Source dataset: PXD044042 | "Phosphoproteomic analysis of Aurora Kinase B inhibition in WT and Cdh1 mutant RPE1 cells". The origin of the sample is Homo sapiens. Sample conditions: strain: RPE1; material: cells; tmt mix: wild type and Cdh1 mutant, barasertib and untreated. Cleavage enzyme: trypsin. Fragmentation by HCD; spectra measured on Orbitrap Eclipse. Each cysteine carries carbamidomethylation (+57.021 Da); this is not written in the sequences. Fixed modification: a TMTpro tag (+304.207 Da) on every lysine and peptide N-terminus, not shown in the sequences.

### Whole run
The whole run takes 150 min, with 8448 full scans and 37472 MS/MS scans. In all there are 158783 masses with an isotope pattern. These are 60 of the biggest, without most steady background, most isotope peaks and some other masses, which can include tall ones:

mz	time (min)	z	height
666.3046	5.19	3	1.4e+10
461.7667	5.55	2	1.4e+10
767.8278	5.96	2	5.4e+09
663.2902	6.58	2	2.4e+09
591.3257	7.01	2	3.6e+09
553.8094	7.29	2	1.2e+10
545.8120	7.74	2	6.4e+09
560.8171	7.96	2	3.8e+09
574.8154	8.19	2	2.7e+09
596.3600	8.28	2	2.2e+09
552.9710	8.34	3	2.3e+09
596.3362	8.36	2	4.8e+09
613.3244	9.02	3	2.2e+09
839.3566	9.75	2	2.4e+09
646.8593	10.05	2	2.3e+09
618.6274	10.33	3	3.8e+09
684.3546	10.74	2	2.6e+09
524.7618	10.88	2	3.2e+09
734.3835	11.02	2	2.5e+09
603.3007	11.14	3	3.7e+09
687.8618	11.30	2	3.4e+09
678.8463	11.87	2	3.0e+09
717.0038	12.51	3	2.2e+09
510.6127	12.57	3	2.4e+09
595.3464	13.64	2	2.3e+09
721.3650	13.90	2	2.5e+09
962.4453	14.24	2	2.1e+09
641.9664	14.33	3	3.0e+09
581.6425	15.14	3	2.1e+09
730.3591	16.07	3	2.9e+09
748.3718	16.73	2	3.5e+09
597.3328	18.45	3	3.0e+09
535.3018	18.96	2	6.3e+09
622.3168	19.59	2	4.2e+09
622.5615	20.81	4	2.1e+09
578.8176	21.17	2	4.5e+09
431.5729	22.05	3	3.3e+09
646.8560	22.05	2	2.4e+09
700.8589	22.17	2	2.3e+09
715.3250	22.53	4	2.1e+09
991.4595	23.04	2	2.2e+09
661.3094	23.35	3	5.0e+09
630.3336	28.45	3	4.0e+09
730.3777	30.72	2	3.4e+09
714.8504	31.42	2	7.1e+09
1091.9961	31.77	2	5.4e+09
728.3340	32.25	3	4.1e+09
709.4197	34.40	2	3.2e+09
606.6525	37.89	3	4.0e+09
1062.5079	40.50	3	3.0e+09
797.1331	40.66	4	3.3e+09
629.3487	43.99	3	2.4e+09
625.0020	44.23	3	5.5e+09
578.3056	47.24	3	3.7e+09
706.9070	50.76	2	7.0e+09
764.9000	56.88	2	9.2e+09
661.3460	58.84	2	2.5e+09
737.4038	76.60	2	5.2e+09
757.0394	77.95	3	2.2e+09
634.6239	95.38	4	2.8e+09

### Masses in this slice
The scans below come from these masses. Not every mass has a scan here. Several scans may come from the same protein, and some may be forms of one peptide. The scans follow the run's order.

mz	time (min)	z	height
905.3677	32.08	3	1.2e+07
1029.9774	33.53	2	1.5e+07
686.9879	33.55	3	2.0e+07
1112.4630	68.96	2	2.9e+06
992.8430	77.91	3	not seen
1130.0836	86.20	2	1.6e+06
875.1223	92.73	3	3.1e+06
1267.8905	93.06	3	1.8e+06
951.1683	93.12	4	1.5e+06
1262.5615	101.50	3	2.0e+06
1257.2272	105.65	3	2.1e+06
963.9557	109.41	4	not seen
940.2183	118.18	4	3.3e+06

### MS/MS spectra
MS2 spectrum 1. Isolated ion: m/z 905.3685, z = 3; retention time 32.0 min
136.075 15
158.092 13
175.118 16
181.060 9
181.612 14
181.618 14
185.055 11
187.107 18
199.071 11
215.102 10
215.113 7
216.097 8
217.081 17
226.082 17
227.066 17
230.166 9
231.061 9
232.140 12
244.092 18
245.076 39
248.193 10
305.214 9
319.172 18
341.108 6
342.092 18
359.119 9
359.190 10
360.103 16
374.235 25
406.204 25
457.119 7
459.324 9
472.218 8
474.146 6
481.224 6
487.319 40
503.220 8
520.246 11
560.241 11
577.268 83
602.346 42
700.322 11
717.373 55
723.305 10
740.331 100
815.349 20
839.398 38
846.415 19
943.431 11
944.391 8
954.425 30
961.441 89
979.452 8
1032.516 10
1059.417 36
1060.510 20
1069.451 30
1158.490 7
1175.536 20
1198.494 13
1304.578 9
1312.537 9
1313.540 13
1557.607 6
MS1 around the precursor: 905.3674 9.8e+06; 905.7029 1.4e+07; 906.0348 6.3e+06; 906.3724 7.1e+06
Putative peptide: S(ph)IDDEDVDENEDDVYGNSSGR
Certainty: 0.99
From: Sorting nexin-29 (SNX29, Q8TEQ0) (or a close relative)
Peak identities: imm Y 136.075, y1-NH3 158.092, y1 175.118, DV-CO internal 187.107, DV internal 215.102, y2-NH3 215.113, EN-CO internal 216.097, DE-CO internal 217.081, EN-H2O internal 226.082, DE-H2O internal 227.066, DD internal 231.061, y2 232.140, EN internal 244.092, DE internal 245.076, whole tag 305.214, y3 319.172, DEN-H2O internal 341.108, DDE-H2O internal 342.092, DEN internal 359.119, DDE internal 360.103, y4 406.204, NEDD internal 474.146, b2-H3PO4 487.319, y5-NH3 503.220, y5 520.246, y6-NH3 560.241, y6 577.268, b3-H3PO4 602.346, b3 700.322, b4-H3PO4 717.373, y7-NH3 723.305, y7 740.331, b4 815.349, y8 839.398, b5-H3PO4 846.415, b5 944.391, y9 954.425, b6-H3PO4 961.441, b6 1059.417, b7-H3PO4 1060.510, y10 1069.451, b7 1158.490, b8-H3PO4 1175.536, y11 1198.494, b9-H3PO4 1304.578, y12 1312.537, y12 iso1 1313.540

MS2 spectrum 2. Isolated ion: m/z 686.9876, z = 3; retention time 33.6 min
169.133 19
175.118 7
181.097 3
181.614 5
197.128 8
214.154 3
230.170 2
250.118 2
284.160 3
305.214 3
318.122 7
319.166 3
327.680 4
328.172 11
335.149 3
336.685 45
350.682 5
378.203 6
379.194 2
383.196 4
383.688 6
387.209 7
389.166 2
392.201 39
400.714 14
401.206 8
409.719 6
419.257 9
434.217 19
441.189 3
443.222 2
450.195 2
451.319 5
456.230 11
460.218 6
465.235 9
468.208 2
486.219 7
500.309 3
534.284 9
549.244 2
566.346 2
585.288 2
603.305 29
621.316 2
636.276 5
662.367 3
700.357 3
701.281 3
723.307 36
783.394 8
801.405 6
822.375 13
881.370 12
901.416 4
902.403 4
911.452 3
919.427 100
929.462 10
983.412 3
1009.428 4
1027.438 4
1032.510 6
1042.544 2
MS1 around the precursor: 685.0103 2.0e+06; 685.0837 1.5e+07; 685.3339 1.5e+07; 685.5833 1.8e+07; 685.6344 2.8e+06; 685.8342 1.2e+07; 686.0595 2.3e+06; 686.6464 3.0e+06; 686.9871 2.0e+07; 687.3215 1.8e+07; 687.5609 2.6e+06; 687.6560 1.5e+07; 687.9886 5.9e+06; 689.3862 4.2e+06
Putative peptide: NDS(ph)PTQIPVSSDVCR
Certainty: 0.99
From: Isoform 2 of TBC1 domain family member 15 (TBC1D15, Q8TC07-2) (or a close relative)
Peak identities: PV-CO internal 169.133, y1 175.118, PV internal 197.128, PVS internal 284.160, whole tag 305.214, y2-NH3 318.122, y2 335.149, VSSD internal 389.166, b1 419.257, y3 434.217, y8++ 460.218, PVSSD internal 486.219, b2 534.284, y4 549.244, PVSSDV internal 585.288, b3-H3PO4 603.305, y5 636.276, b4-H3PO4 700.357, b3 701.281, y6 723.307, b5-H3PO4 801.405, y7 822.375, b5-H2O 881.370, y8-H2O 901.416, y8-NH3 902.403, y8 919.427, b6-H3PO4 929.462, b6-H2O 1009.428, b6 1027.438, y9 1032.510, b7-H3PO4 1042.544

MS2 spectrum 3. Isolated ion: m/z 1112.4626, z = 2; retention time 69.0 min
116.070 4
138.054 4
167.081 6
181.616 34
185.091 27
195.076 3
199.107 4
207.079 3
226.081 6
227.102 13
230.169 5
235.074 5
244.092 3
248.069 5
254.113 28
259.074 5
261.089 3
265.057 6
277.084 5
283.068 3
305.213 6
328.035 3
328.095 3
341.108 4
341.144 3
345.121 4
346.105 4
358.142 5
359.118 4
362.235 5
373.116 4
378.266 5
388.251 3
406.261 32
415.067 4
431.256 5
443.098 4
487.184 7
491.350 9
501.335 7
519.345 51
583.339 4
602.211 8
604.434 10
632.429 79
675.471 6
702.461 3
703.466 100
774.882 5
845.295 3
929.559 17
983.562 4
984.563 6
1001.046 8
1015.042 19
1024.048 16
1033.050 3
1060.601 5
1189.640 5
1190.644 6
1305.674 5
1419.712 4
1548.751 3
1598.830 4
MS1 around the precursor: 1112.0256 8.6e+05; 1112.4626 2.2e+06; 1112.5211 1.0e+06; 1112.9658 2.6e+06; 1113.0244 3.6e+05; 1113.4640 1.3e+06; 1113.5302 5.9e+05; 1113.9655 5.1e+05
Putative peptide: TLLAPEMEDNEM(ox)SCS(ph)P
Certainty: 0.98
From: tRNA (cytidine(32)/guanosine(34)-2'-O)-methyltransferase (FTSJ1, Q9UET6)
Peak identities: y1 116.070, y2-H3PO4 185.091, PE-CO internal 199.107, M(ox)S-CO internal 207.079, NE-H2O internal 226.081, PE internal 227.102, M(ox)S internal 235.074, NE internal 244.092, SC internal 248.069, EM(ox)-H2O internal 259.074, EM internal 261.089, y2-H2O 265.057, EM(ox) internal 277.084, y2 283.068, whole tag 305.213, CS(ph) internal 328.035, EDN-H2O internal 341.108, y3-H3PO4 345.121, PEM internal 358.142, EDN internal 359.118, a1 378.266, b1 406.261, SCS(ph) internal 415.067, y3 443.098, PEME internal 487.184, a2 491.350, b2-H2O 501.335, b2 519.345, PEMED internal 602.211, a3 604.434, b3 632.429, a4 675.471, b4 703.466, b6 929.559, b7 1060.601, b8 1189.640, b8 iso1 1190.644

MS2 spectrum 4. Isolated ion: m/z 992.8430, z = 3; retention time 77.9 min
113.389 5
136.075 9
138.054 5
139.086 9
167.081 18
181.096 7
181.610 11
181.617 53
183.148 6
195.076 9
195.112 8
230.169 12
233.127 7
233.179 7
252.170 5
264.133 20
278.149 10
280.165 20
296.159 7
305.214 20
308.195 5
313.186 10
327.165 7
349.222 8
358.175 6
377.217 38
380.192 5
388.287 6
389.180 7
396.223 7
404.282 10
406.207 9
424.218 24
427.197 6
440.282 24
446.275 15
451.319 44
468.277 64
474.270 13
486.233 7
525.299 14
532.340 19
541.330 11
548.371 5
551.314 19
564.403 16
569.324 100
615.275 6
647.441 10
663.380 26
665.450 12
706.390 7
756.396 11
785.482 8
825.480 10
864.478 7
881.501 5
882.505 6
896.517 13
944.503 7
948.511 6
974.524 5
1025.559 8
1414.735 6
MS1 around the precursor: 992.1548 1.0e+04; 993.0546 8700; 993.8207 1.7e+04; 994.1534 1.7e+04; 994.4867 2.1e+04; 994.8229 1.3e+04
Putative peptide: YTPPTQPPIS(ph)PPYQEACTLK
Certainty: 0.80
Lower-ranked matches: YTPPTQPPISPPY(ph)QEACTLK (0.05)
The site of the modification is ambiguous.
From: tRNA (cytidine(32)/guanosine(34)-2'-O)-methyltransferase (FTSJ1, Q9UET6)
Peak identities, assuming the first: imm Y 136.075, TPP-H2O internal 278.149, TPP internal 296.159, whole tag 305.214, PPI internal 308.195, PTQ internal 327.165, PPY internal 358.175, PYQ internal 389.180, PPTQ internal 424.218, a1 440.282, y1 451.319, b1 468.277, PPYQ internal 486.233, a2 541.330, b2-H2O 551.314, y2 564.403, b2 569.324, PPYQE internal 615.275, y3-H2O 647.441, y3 665.450, y4 825.480, b5 864.478, y5 896.517, b6-H2O 974.524, y6 1025.559

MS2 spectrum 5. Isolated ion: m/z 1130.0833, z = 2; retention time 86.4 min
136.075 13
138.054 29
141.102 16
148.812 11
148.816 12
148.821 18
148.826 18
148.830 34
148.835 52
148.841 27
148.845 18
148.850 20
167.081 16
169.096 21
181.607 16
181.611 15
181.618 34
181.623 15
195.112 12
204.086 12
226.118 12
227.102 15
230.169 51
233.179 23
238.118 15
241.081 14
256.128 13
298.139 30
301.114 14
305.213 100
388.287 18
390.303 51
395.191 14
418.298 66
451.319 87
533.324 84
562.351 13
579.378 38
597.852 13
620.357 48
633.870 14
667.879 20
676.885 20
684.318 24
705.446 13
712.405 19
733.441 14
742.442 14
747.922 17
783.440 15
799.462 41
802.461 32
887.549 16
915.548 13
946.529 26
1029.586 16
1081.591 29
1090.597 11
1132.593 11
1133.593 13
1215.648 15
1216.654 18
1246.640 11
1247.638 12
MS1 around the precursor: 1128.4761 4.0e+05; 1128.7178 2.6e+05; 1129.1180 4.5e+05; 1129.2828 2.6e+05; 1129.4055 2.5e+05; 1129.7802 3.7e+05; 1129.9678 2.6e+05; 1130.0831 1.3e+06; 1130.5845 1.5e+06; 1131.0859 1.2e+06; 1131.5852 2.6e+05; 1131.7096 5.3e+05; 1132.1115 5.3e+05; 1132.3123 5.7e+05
Putative peptide: IDSLS(ph)LNGEFGYQK
Certainty: 0.99
From: Sorting nexin-29 (SNX29, Q8TEQ0)
Peak identities: imm Y 136.075, NGE internal 301.114, whole tag 305.213, a1 390.303, b1 418.298, y1 451.319, b2 533.324, y2-NH3 562.351, y2 579.378, b3 620.357, a4 705.446, b4 733.441, y3 742.442, y4 799.462, b5-H3PO4 802.461, b6-H3PO4 915.548, y5 946.529, b7-H3PO4 1029.586, y7 1132.593, y7 iso1 1133.593, b9-H3PO4 1215.648, b9-H3PO4 iso1 1216.654, y8 1246.640, y8 iso1 1247.638

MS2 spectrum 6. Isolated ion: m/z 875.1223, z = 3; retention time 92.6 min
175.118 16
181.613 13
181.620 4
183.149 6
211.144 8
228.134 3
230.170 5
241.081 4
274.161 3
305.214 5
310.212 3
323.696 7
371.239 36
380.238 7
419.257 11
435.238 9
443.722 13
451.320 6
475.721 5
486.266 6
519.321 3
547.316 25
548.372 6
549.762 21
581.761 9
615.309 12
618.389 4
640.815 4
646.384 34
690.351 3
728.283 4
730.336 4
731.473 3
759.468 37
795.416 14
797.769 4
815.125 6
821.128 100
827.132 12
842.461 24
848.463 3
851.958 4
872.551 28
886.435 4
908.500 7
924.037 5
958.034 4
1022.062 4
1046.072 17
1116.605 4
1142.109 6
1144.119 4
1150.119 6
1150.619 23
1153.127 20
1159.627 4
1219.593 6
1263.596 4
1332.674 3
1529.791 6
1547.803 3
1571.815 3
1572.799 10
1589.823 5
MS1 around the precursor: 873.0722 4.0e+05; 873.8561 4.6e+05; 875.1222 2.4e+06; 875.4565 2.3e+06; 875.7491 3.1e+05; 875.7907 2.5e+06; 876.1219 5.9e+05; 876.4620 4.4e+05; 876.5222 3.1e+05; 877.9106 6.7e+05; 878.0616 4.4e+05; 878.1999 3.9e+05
Putative peptide: NQVIIPLVLS(ph)PDRDEDLM(ox)R
Certainty: 0.99
From: Mediator of RNA polymerase II transcription subunit 8 (MED8, Q96G25)
Peak identities: y1 175.118, whole tag 305.214, PLV internal 310.212, y3-CH4SO 371.239, b1 419.257, y3 435.238, y7-CH4SO++ 443.722, y7++ 475.721, y4-CH4SO 486.266, a2 519.321, b2 547.316, y9-CH4SO++ 549.762, y9++ 581.761, y5-CH4SO 615.309, a3 618.389, b3 646.384, PDRDED internal 728.283, y6-CH4SO 730.336, a4 731.473, b4 759.468, p-H3PO4+++ 842.461, b5 872.551, y7-CH4SO 886.435, b14-H3PO4++ 924.037, b16-H3PO4++ 1046.072

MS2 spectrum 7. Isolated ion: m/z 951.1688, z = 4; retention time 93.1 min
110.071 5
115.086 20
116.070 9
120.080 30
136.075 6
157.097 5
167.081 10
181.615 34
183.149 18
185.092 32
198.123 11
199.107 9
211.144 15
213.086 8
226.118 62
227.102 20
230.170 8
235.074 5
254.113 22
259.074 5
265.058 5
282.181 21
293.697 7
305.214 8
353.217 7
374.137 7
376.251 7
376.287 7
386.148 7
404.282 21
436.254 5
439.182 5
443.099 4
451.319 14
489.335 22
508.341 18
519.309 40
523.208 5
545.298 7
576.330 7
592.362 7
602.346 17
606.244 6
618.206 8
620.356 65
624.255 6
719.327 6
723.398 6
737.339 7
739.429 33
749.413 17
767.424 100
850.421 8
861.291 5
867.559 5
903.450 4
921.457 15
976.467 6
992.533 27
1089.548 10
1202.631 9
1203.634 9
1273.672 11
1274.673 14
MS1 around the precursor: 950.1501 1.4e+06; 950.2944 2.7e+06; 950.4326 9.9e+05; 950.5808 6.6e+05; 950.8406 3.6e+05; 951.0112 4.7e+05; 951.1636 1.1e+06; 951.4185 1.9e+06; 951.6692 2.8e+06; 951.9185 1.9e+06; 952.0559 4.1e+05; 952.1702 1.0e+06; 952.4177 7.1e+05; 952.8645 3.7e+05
Putative peptide: VDTFPQPLAAPQCHTLLAPEM(ox)EDNEM(ox)SCS(ph)P
Certainty: 0.85
Lower-ranked matches: anything else (0.15)
From: tRNA (cytidine(32)/guanosine(34)-2'-O)-methyltransferase (FTSJ1, Q9UET6)
Peak identities: imm H 110.071, y1 116.070, imm F 120.080, PL-CO internal 183.149, y2-H3PO4 185.092, PQ-CO internal 198.123, PE-CO internal 199.107, PL internal 211.144, PQ internal 226.118, PE internal 227.102, M(ox)S internal 235.074, y2-H2O 265.058, PLA internal 282.181, whole tag 305.214, PLAA internal 353.217, PEM(ox) internal 374.137, a1 376.287, PQC internal 386.148, b1 404.282, PQPL internal 436.254, y3 443.099, b2 519.309, PQCH internal 523.208, a3 592.362, b3-H2O 602.346, PEM(ox)ED internal 618.206, b3 620.356, PQCHT internal 624.255, PQCHTL internal 737.339, a4 739.429, b4-H2O 749.413, b4 767.424, b6 992.533

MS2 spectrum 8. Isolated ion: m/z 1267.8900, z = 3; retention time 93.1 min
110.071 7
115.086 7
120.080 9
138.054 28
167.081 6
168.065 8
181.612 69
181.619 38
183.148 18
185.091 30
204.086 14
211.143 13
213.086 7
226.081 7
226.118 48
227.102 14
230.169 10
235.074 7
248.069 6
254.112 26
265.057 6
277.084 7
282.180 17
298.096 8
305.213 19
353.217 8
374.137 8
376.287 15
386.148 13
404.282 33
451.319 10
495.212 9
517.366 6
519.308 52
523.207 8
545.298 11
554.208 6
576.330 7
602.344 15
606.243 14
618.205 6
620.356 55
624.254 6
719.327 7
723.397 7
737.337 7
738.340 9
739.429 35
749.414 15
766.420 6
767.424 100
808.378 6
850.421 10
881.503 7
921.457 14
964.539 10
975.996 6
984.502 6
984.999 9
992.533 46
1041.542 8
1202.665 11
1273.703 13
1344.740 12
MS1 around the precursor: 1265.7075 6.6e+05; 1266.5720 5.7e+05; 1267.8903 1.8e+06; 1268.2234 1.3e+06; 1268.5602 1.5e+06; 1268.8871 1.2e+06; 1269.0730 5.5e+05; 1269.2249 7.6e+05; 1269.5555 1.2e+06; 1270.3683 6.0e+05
Same neutral mass as scan 7, at another charge and at about the same time. The peaks in common include scan 7's b1, b2, b3, b4 and b6.
Putative peptide: VDTFPQPLAAPQCHTLLAPEM(ox)EDNEM(ox)SCS(ph)P
Certainty: 0.80
Lower-ranked matches: VDTFPQPLAAPQCHTLLAPEM(ox)EDNEM(ox)S(ph)CSP (0.10)
The site of the modification is ambiguous.
From: tRNA (cytidine(32)/guanosine(34)-2'-O)-methyltransferase (FTSJ1, Q9UET6)
Peak identities, assuming the first: imm H 110.071, imm F 120.080, PL-CO internal 183.148, y2-H3PO4 185.091, PL internal 211.143, PQ internal 226.118, PE internal 227.102, M(ox)S internal 235.074, SC internal 248.069, y2-H2O 265.057, EM(ox) internal 277.084, PLA internal 282.180, CH internal 298.096, whole tag 305.213, PLAA internal 353.217, PEM(ox) internal 374.137, a1 376.287, PQC internal 386.148, b1 404.282, b2 519.308, PQCH internal 523.207, b3-H2O 602.344, PEM(ox)ED internal 618.205, b3 620.356, PQCHT internal 624.254, PQCHTL internal 737.337, a4 739.429, b4-H2O 749.414, b4 767.424, a6 964.539, b15++ 984.502, b15++ iso1 984.999, b6 992.533, b8 1202.665, b9 1273.703, b10 1344.740

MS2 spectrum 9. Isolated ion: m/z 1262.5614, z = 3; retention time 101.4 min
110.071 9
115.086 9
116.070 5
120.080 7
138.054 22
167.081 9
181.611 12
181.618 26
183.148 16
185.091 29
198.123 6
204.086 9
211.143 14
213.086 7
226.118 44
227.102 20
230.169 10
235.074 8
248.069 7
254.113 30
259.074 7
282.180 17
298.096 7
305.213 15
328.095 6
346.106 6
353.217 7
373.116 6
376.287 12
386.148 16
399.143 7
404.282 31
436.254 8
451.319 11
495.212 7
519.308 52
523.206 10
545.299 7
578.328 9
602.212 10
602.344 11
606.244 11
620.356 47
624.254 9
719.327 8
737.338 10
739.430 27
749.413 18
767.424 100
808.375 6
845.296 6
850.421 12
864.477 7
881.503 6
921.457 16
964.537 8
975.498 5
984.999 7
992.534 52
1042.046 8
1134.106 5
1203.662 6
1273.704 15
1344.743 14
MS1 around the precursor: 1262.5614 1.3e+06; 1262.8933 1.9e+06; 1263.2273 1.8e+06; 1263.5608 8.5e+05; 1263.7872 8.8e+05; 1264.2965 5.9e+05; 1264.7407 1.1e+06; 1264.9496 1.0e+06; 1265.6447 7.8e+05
Putative peptide: VDTFPQPLAAPQCHT(ph)LLAPEM(ox)EDNEMSCSP
Certainty: 0.30
Lower-ranked matches: VDTFPQPLAAPQCHTLLAPEMEDNEM(ox)SCS(ph)P (0.30); VDTFPQPLAAPQCHTLLAPEM(ox)EDNEMSCS(ph)P (0.20); VDTFPQPLAAPQCHTLLAPEM(ox)EDNEMS(ph)CSP (0.10)
The site of the modification is ambiguous.
From: tRNA (cytidine(32)/guanosine(34)-2'-O)-methyltransferase (FTSJ1, Q9UET6)
Peak identities, assuming the first: imm H 110.071, y1 116.070, imm F 120.080, PL-CO internal 183.148, y2-H2O 185.091, PQ-CO internal 198.123, PL internal 211.143, PQ internal 226.118, PE internal 227.102, SC internal 248.069, PLA internal 282.180, CH internal 298.096, whole tag 305.213, PLAA internal 353.217, a1 376.287, PQC internal 386.148, b1 404.282, PQPL internal 436.254, b2 519.308, PQCH internal 523.206, PQPLAA internal 578.328, b3-H2O 602.344, b3 620.356, a4 739.430, b4-H2O 749.413, b4 767.424, b5 864.477, a6 964.537, b6 992.534, b9 1273.704, b10 1344.743

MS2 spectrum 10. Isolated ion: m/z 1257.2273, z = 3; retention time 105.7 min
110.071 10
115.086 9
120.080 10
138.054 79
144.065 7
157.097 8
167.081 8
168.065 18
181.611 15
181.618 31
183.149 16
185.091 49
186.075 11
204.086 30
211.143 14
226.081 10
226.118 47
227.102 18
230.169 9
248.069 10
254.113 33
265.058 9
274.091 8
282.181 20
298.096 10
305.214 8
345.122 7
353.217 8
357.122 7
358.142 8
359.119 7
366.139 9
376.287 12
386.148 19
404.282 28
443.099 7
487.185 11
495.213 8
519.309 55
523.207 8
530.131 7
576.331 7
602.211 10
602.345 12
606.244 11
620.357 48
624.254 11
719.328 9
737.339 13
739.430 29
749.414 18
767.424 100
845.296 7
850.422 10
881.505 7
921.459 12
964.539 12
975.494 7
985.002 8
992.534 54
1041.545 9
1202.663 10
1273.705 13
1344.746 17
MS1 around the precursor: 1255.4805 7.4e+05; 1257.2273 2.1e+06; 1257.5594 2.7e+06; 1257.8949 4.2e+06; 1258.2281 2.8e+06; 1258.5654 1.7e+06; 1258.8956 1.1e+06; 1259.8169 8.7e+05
Relative to scan 7, this peptide measures about 31.99 Da lighter. Recurring here: scan 7's b1, b2, b3, b4, b6 and y3.
Putative peptide: VDTFPQPLAAPQCHTLLAPEMEDNEMSCS(ph)P
Certainty: 0.80
Lower-ranked matches: VDTFPQPLAAPQCHT(ph)LLAPEMEDNEMSCSP (0.05)
The site of the modification is ambiguous.
From: tRNA (cytidine(32)/guanosine(34)-2'-O)-methyltransferase (FTSJ1, Q9UET6)
Peak identities, assuming the first: imm H 110.071, imm F 120.080, PL-CO internal 183.149, y2-H3PO4 185.091, PL internal 211.143, PQ internal 226.118, PE internal 227.102, SC internal 248.069, y2-H2O 265.058, PLA internal 282.181, CH internal 298.096, whole tag 305.214, y3-H3PO4 345.122, PLAA internal 353.217, PEM internal 358.142, EDN internal 359.119, a1 376.287, PQC internal 386.148, b1 404.282, y3 443.099, PEME internal 487.185, b2 519.309, PQCH internal 523.207, y4 530.131, PEMED internal 602.211, b3-H2O 602.345, b3 620.357, PQCHT internal 624.254, PQCHTL internal 737.339, a4 739.430, b4-H2O 749.414, b4 767.424, a6 964.539, b6 992.534, b8 1202.663, b9 1273.705, b10 1344.746

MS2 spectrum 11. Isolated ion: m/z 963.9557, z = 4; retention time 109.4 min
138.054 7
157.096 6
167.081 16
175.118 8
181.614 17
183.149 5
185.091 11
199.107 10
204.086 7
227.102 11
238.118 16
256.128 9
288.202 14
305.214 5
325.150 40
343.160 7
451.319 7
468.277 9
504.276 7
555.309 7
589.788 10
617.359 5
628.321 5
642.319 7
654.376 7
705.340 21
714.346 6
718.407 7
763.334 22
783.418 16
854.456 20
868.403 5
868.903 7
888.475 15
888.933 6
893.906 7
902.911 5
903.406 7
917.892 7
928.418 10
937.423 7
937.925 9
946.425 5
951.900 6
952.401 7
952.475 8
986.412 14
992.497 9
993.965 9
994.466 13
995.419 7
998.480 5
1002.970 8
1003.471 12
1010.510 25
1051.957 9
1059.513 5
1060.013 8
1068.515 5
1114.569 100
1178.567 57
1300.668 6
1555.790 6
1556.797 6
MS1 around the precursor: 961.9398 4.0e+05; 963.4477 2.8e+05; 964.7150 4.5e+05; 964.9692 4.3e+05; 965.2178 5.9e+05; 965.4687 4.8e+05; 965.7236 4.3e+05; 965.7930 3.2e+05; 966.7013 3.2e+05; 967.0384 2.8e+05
Putative peptide: YSVEASS(ph)PGHGS(ph)PLSSLLPSASVPESM(ox)TISELR
Certainty: 0.60
Lower-ranked matches: YSVEAS(ph)SPGHGS(ph)PLSSLLPSASVPESM(ox)TISELR (0.10); YSVEAS(ph)S(ph)PGHGSPLSSLLPSASVPESM(ox)TISELR (0.10); anything else (0.20)
The site of the modification is ambiguous.
From: Sorting nexin-29 (SNX29, Q8TEQ0), if the peptide is right
Peak identities, assuming the first: y1 175.118, PSA-H2O internal 238.118, PSA internal 256.128, y2 288.202, whole tag 305.214, PSAS internal 343.160, b1 468.277, y4 504.276, b2 555.309, y10++ 589.788, y5 617.359, b3 654.376, y6 718.407, b12-H3PO4++ 763.334, b4 783.418, b5 854.456, b14-H3PO4++ 868.403, b14-H3PO4++ iso1 868.903, y8-CH4SO 888.475, b15-H2O++ 951.900, b15-H2O++ iso1 952.401, y8 952.475, b16-H2O++ 995.419, y19++ 1010.510, b17-H2O++ 1051.957, b18-H3PO4++ 1068.515, y10-CH4SO 1114.569, y10 1178.567, y12-CH4SO 1300.668, y15-CH4SO 1555.790, y15-CH4SO iso1 1556.797

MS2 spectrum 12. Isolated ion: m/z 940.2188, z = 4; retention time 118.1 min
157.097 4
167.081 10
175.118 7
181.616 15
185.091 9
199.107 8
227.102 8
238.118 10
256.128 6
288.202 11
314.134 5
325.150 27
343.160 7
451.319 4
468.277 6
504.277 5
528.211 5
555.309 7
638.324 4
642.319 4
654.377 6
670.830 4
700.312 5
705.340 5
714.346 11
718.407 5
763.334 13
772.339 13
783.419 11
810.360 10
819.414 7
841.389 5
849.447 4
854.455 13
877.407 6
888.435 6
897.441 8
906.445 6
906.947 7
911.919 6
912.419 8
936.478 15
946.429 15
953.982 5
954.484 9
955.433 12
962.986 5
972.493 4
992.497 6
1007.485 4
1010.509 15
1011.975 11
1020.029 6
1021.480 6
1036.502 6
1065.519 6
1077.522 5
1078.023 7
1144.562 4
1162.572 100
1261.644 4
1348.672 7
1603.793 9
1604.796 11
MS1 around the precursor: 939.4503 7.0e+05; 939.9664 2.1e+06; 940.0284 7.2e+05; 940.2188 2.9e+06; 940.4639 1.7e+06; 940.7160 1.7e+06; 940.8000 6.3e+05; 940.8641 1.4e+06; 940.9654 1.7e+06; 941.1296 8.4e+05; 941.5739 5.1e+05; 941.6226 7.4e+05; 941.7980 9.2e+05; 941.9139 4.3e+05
Putative peptide: YSVEASS(ph)PGHGSPLSSLLPSASVPESMTISELR selected as M+1
Certainty: 0.75
Lower-ranked matches: YSVEAS(ph)SPGHGSPLSSLLPSASVPESMTISELR selected as M+1 (0.15); YSVEASSPGHGS(ph)PLSSLLPSASVPESMTISELR selected as M+1 (0.05)
The site of the modification is ambiguous.
From: Sorting nexin-29 (SNX29, Q8TEQ0)
Peak identities, assuming the first: SP-CO internal 157.097, SP-H2O internal 167.081, y1 175.118, SP internal 185.091, PE-CO internal 199.107, PE internal 227.102, PSA-H2O internal 238.118, PSA internal 256.128, y2 288.202, PES internal 314.134, PSAS internal 343.160, b1 468.277, y4 504.277, b2 555.309, b3 654.377, b10++ 700.312, y6 718.407, b12-H2O++ 763.334, b12++ 772.339, b4 783.419, y7 849.447, b5 854.455, b14++ 877.407, b15-H2O++ 911.919, b15-H2O++ iso1 912.419, y8 936.478, b16-H2O++ 955.433, b7-H3PO4 1010.509, b17-H2O++ 1011.975, y9 1065.519, b18++ 1077.522, b18++ iso1 1078.023, y10-H2O 1144.562, y10 1162.572, y11 1261.644, y12 1348.672, y15 1603.793, y15 iso1 1604.796

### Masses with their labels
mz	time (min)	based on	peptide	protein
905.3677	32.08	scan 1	S(ph)IDDEDVDENEDDVYGNSSGR	SNX29 (or a close relative)
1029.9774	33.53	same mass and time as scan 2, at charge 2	NDS(ph)PTQIPVSSDVCR	TBC1D15 (or a close relative)
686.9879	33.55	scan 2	NDS(ph)PTQIPVSSDVCR	TBC1D15 (or a close relative)
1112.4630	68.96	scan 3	TLLAPEMEDNEM(ox)SCS(ph)P	FTSJ1
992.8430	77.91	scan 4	YTPPTQPPIS(ph)PPYQEACTLK (site uncertain)	FTSJ1
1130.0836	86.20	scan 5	IDSLS(ph)LNGEFGYQK	SNX29
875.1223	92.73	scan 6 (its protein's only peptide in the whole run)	NQVIIPLVLS(ph)PDRDEDLM(ox)R	MED8 (rests on one peptide)
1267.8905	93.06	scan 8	VDTFPQPLAAPQCHTLLAPEM(ox)EDNEM(ox)SCS(ph)P (site uncertain)	FTSJ1
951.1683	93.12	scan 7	VDTFPQPLAAPQCHTLLAPEM(ox)EDNEM(ox)SCS(ph)P	FTSJ1
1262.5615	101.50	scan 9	VDTFPQPLAAPQCHT(ph)LLAPEM(ox)EDNEMSCSP (site uncertain)	FTSJ1
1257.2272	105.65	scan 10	VDTFPQPLAAPQCHTLLAPEMEDNEMSCS(ph)P (site uncertain)	FTSJ1
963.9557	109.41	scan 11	YSVEASS(ph)PGHGS(ph)PLSSLLPSASVPESM(ox)TISELR (uncertain)	SNX29, if the peptide is right
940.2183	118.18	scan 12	YSVEASS(ph)PGHGSPLSSLLPSASVPESMTISELR selected as M+1 (site uncertain)	SNX29

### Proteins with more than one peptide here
- Scans 1, 5 and 12: 3 peptides of Sorting nexin-29 (SNX29, Q8TEQ0). These scans cover residues 326-339, 344-364 and 439-471 of its 813 residues. 1 of the peptides could also come from a close relative. Scan 11 may belong here too.
- Scans 3, 4, 7, 8, 9 and 10: 3 peptides of tRNA (cytidine(32)/guanosine(34)-2'-O)-methyltransferase (FTSJ1, Q9UET6). These scans cover residues 262-281 and 300-329 of its 329 residues.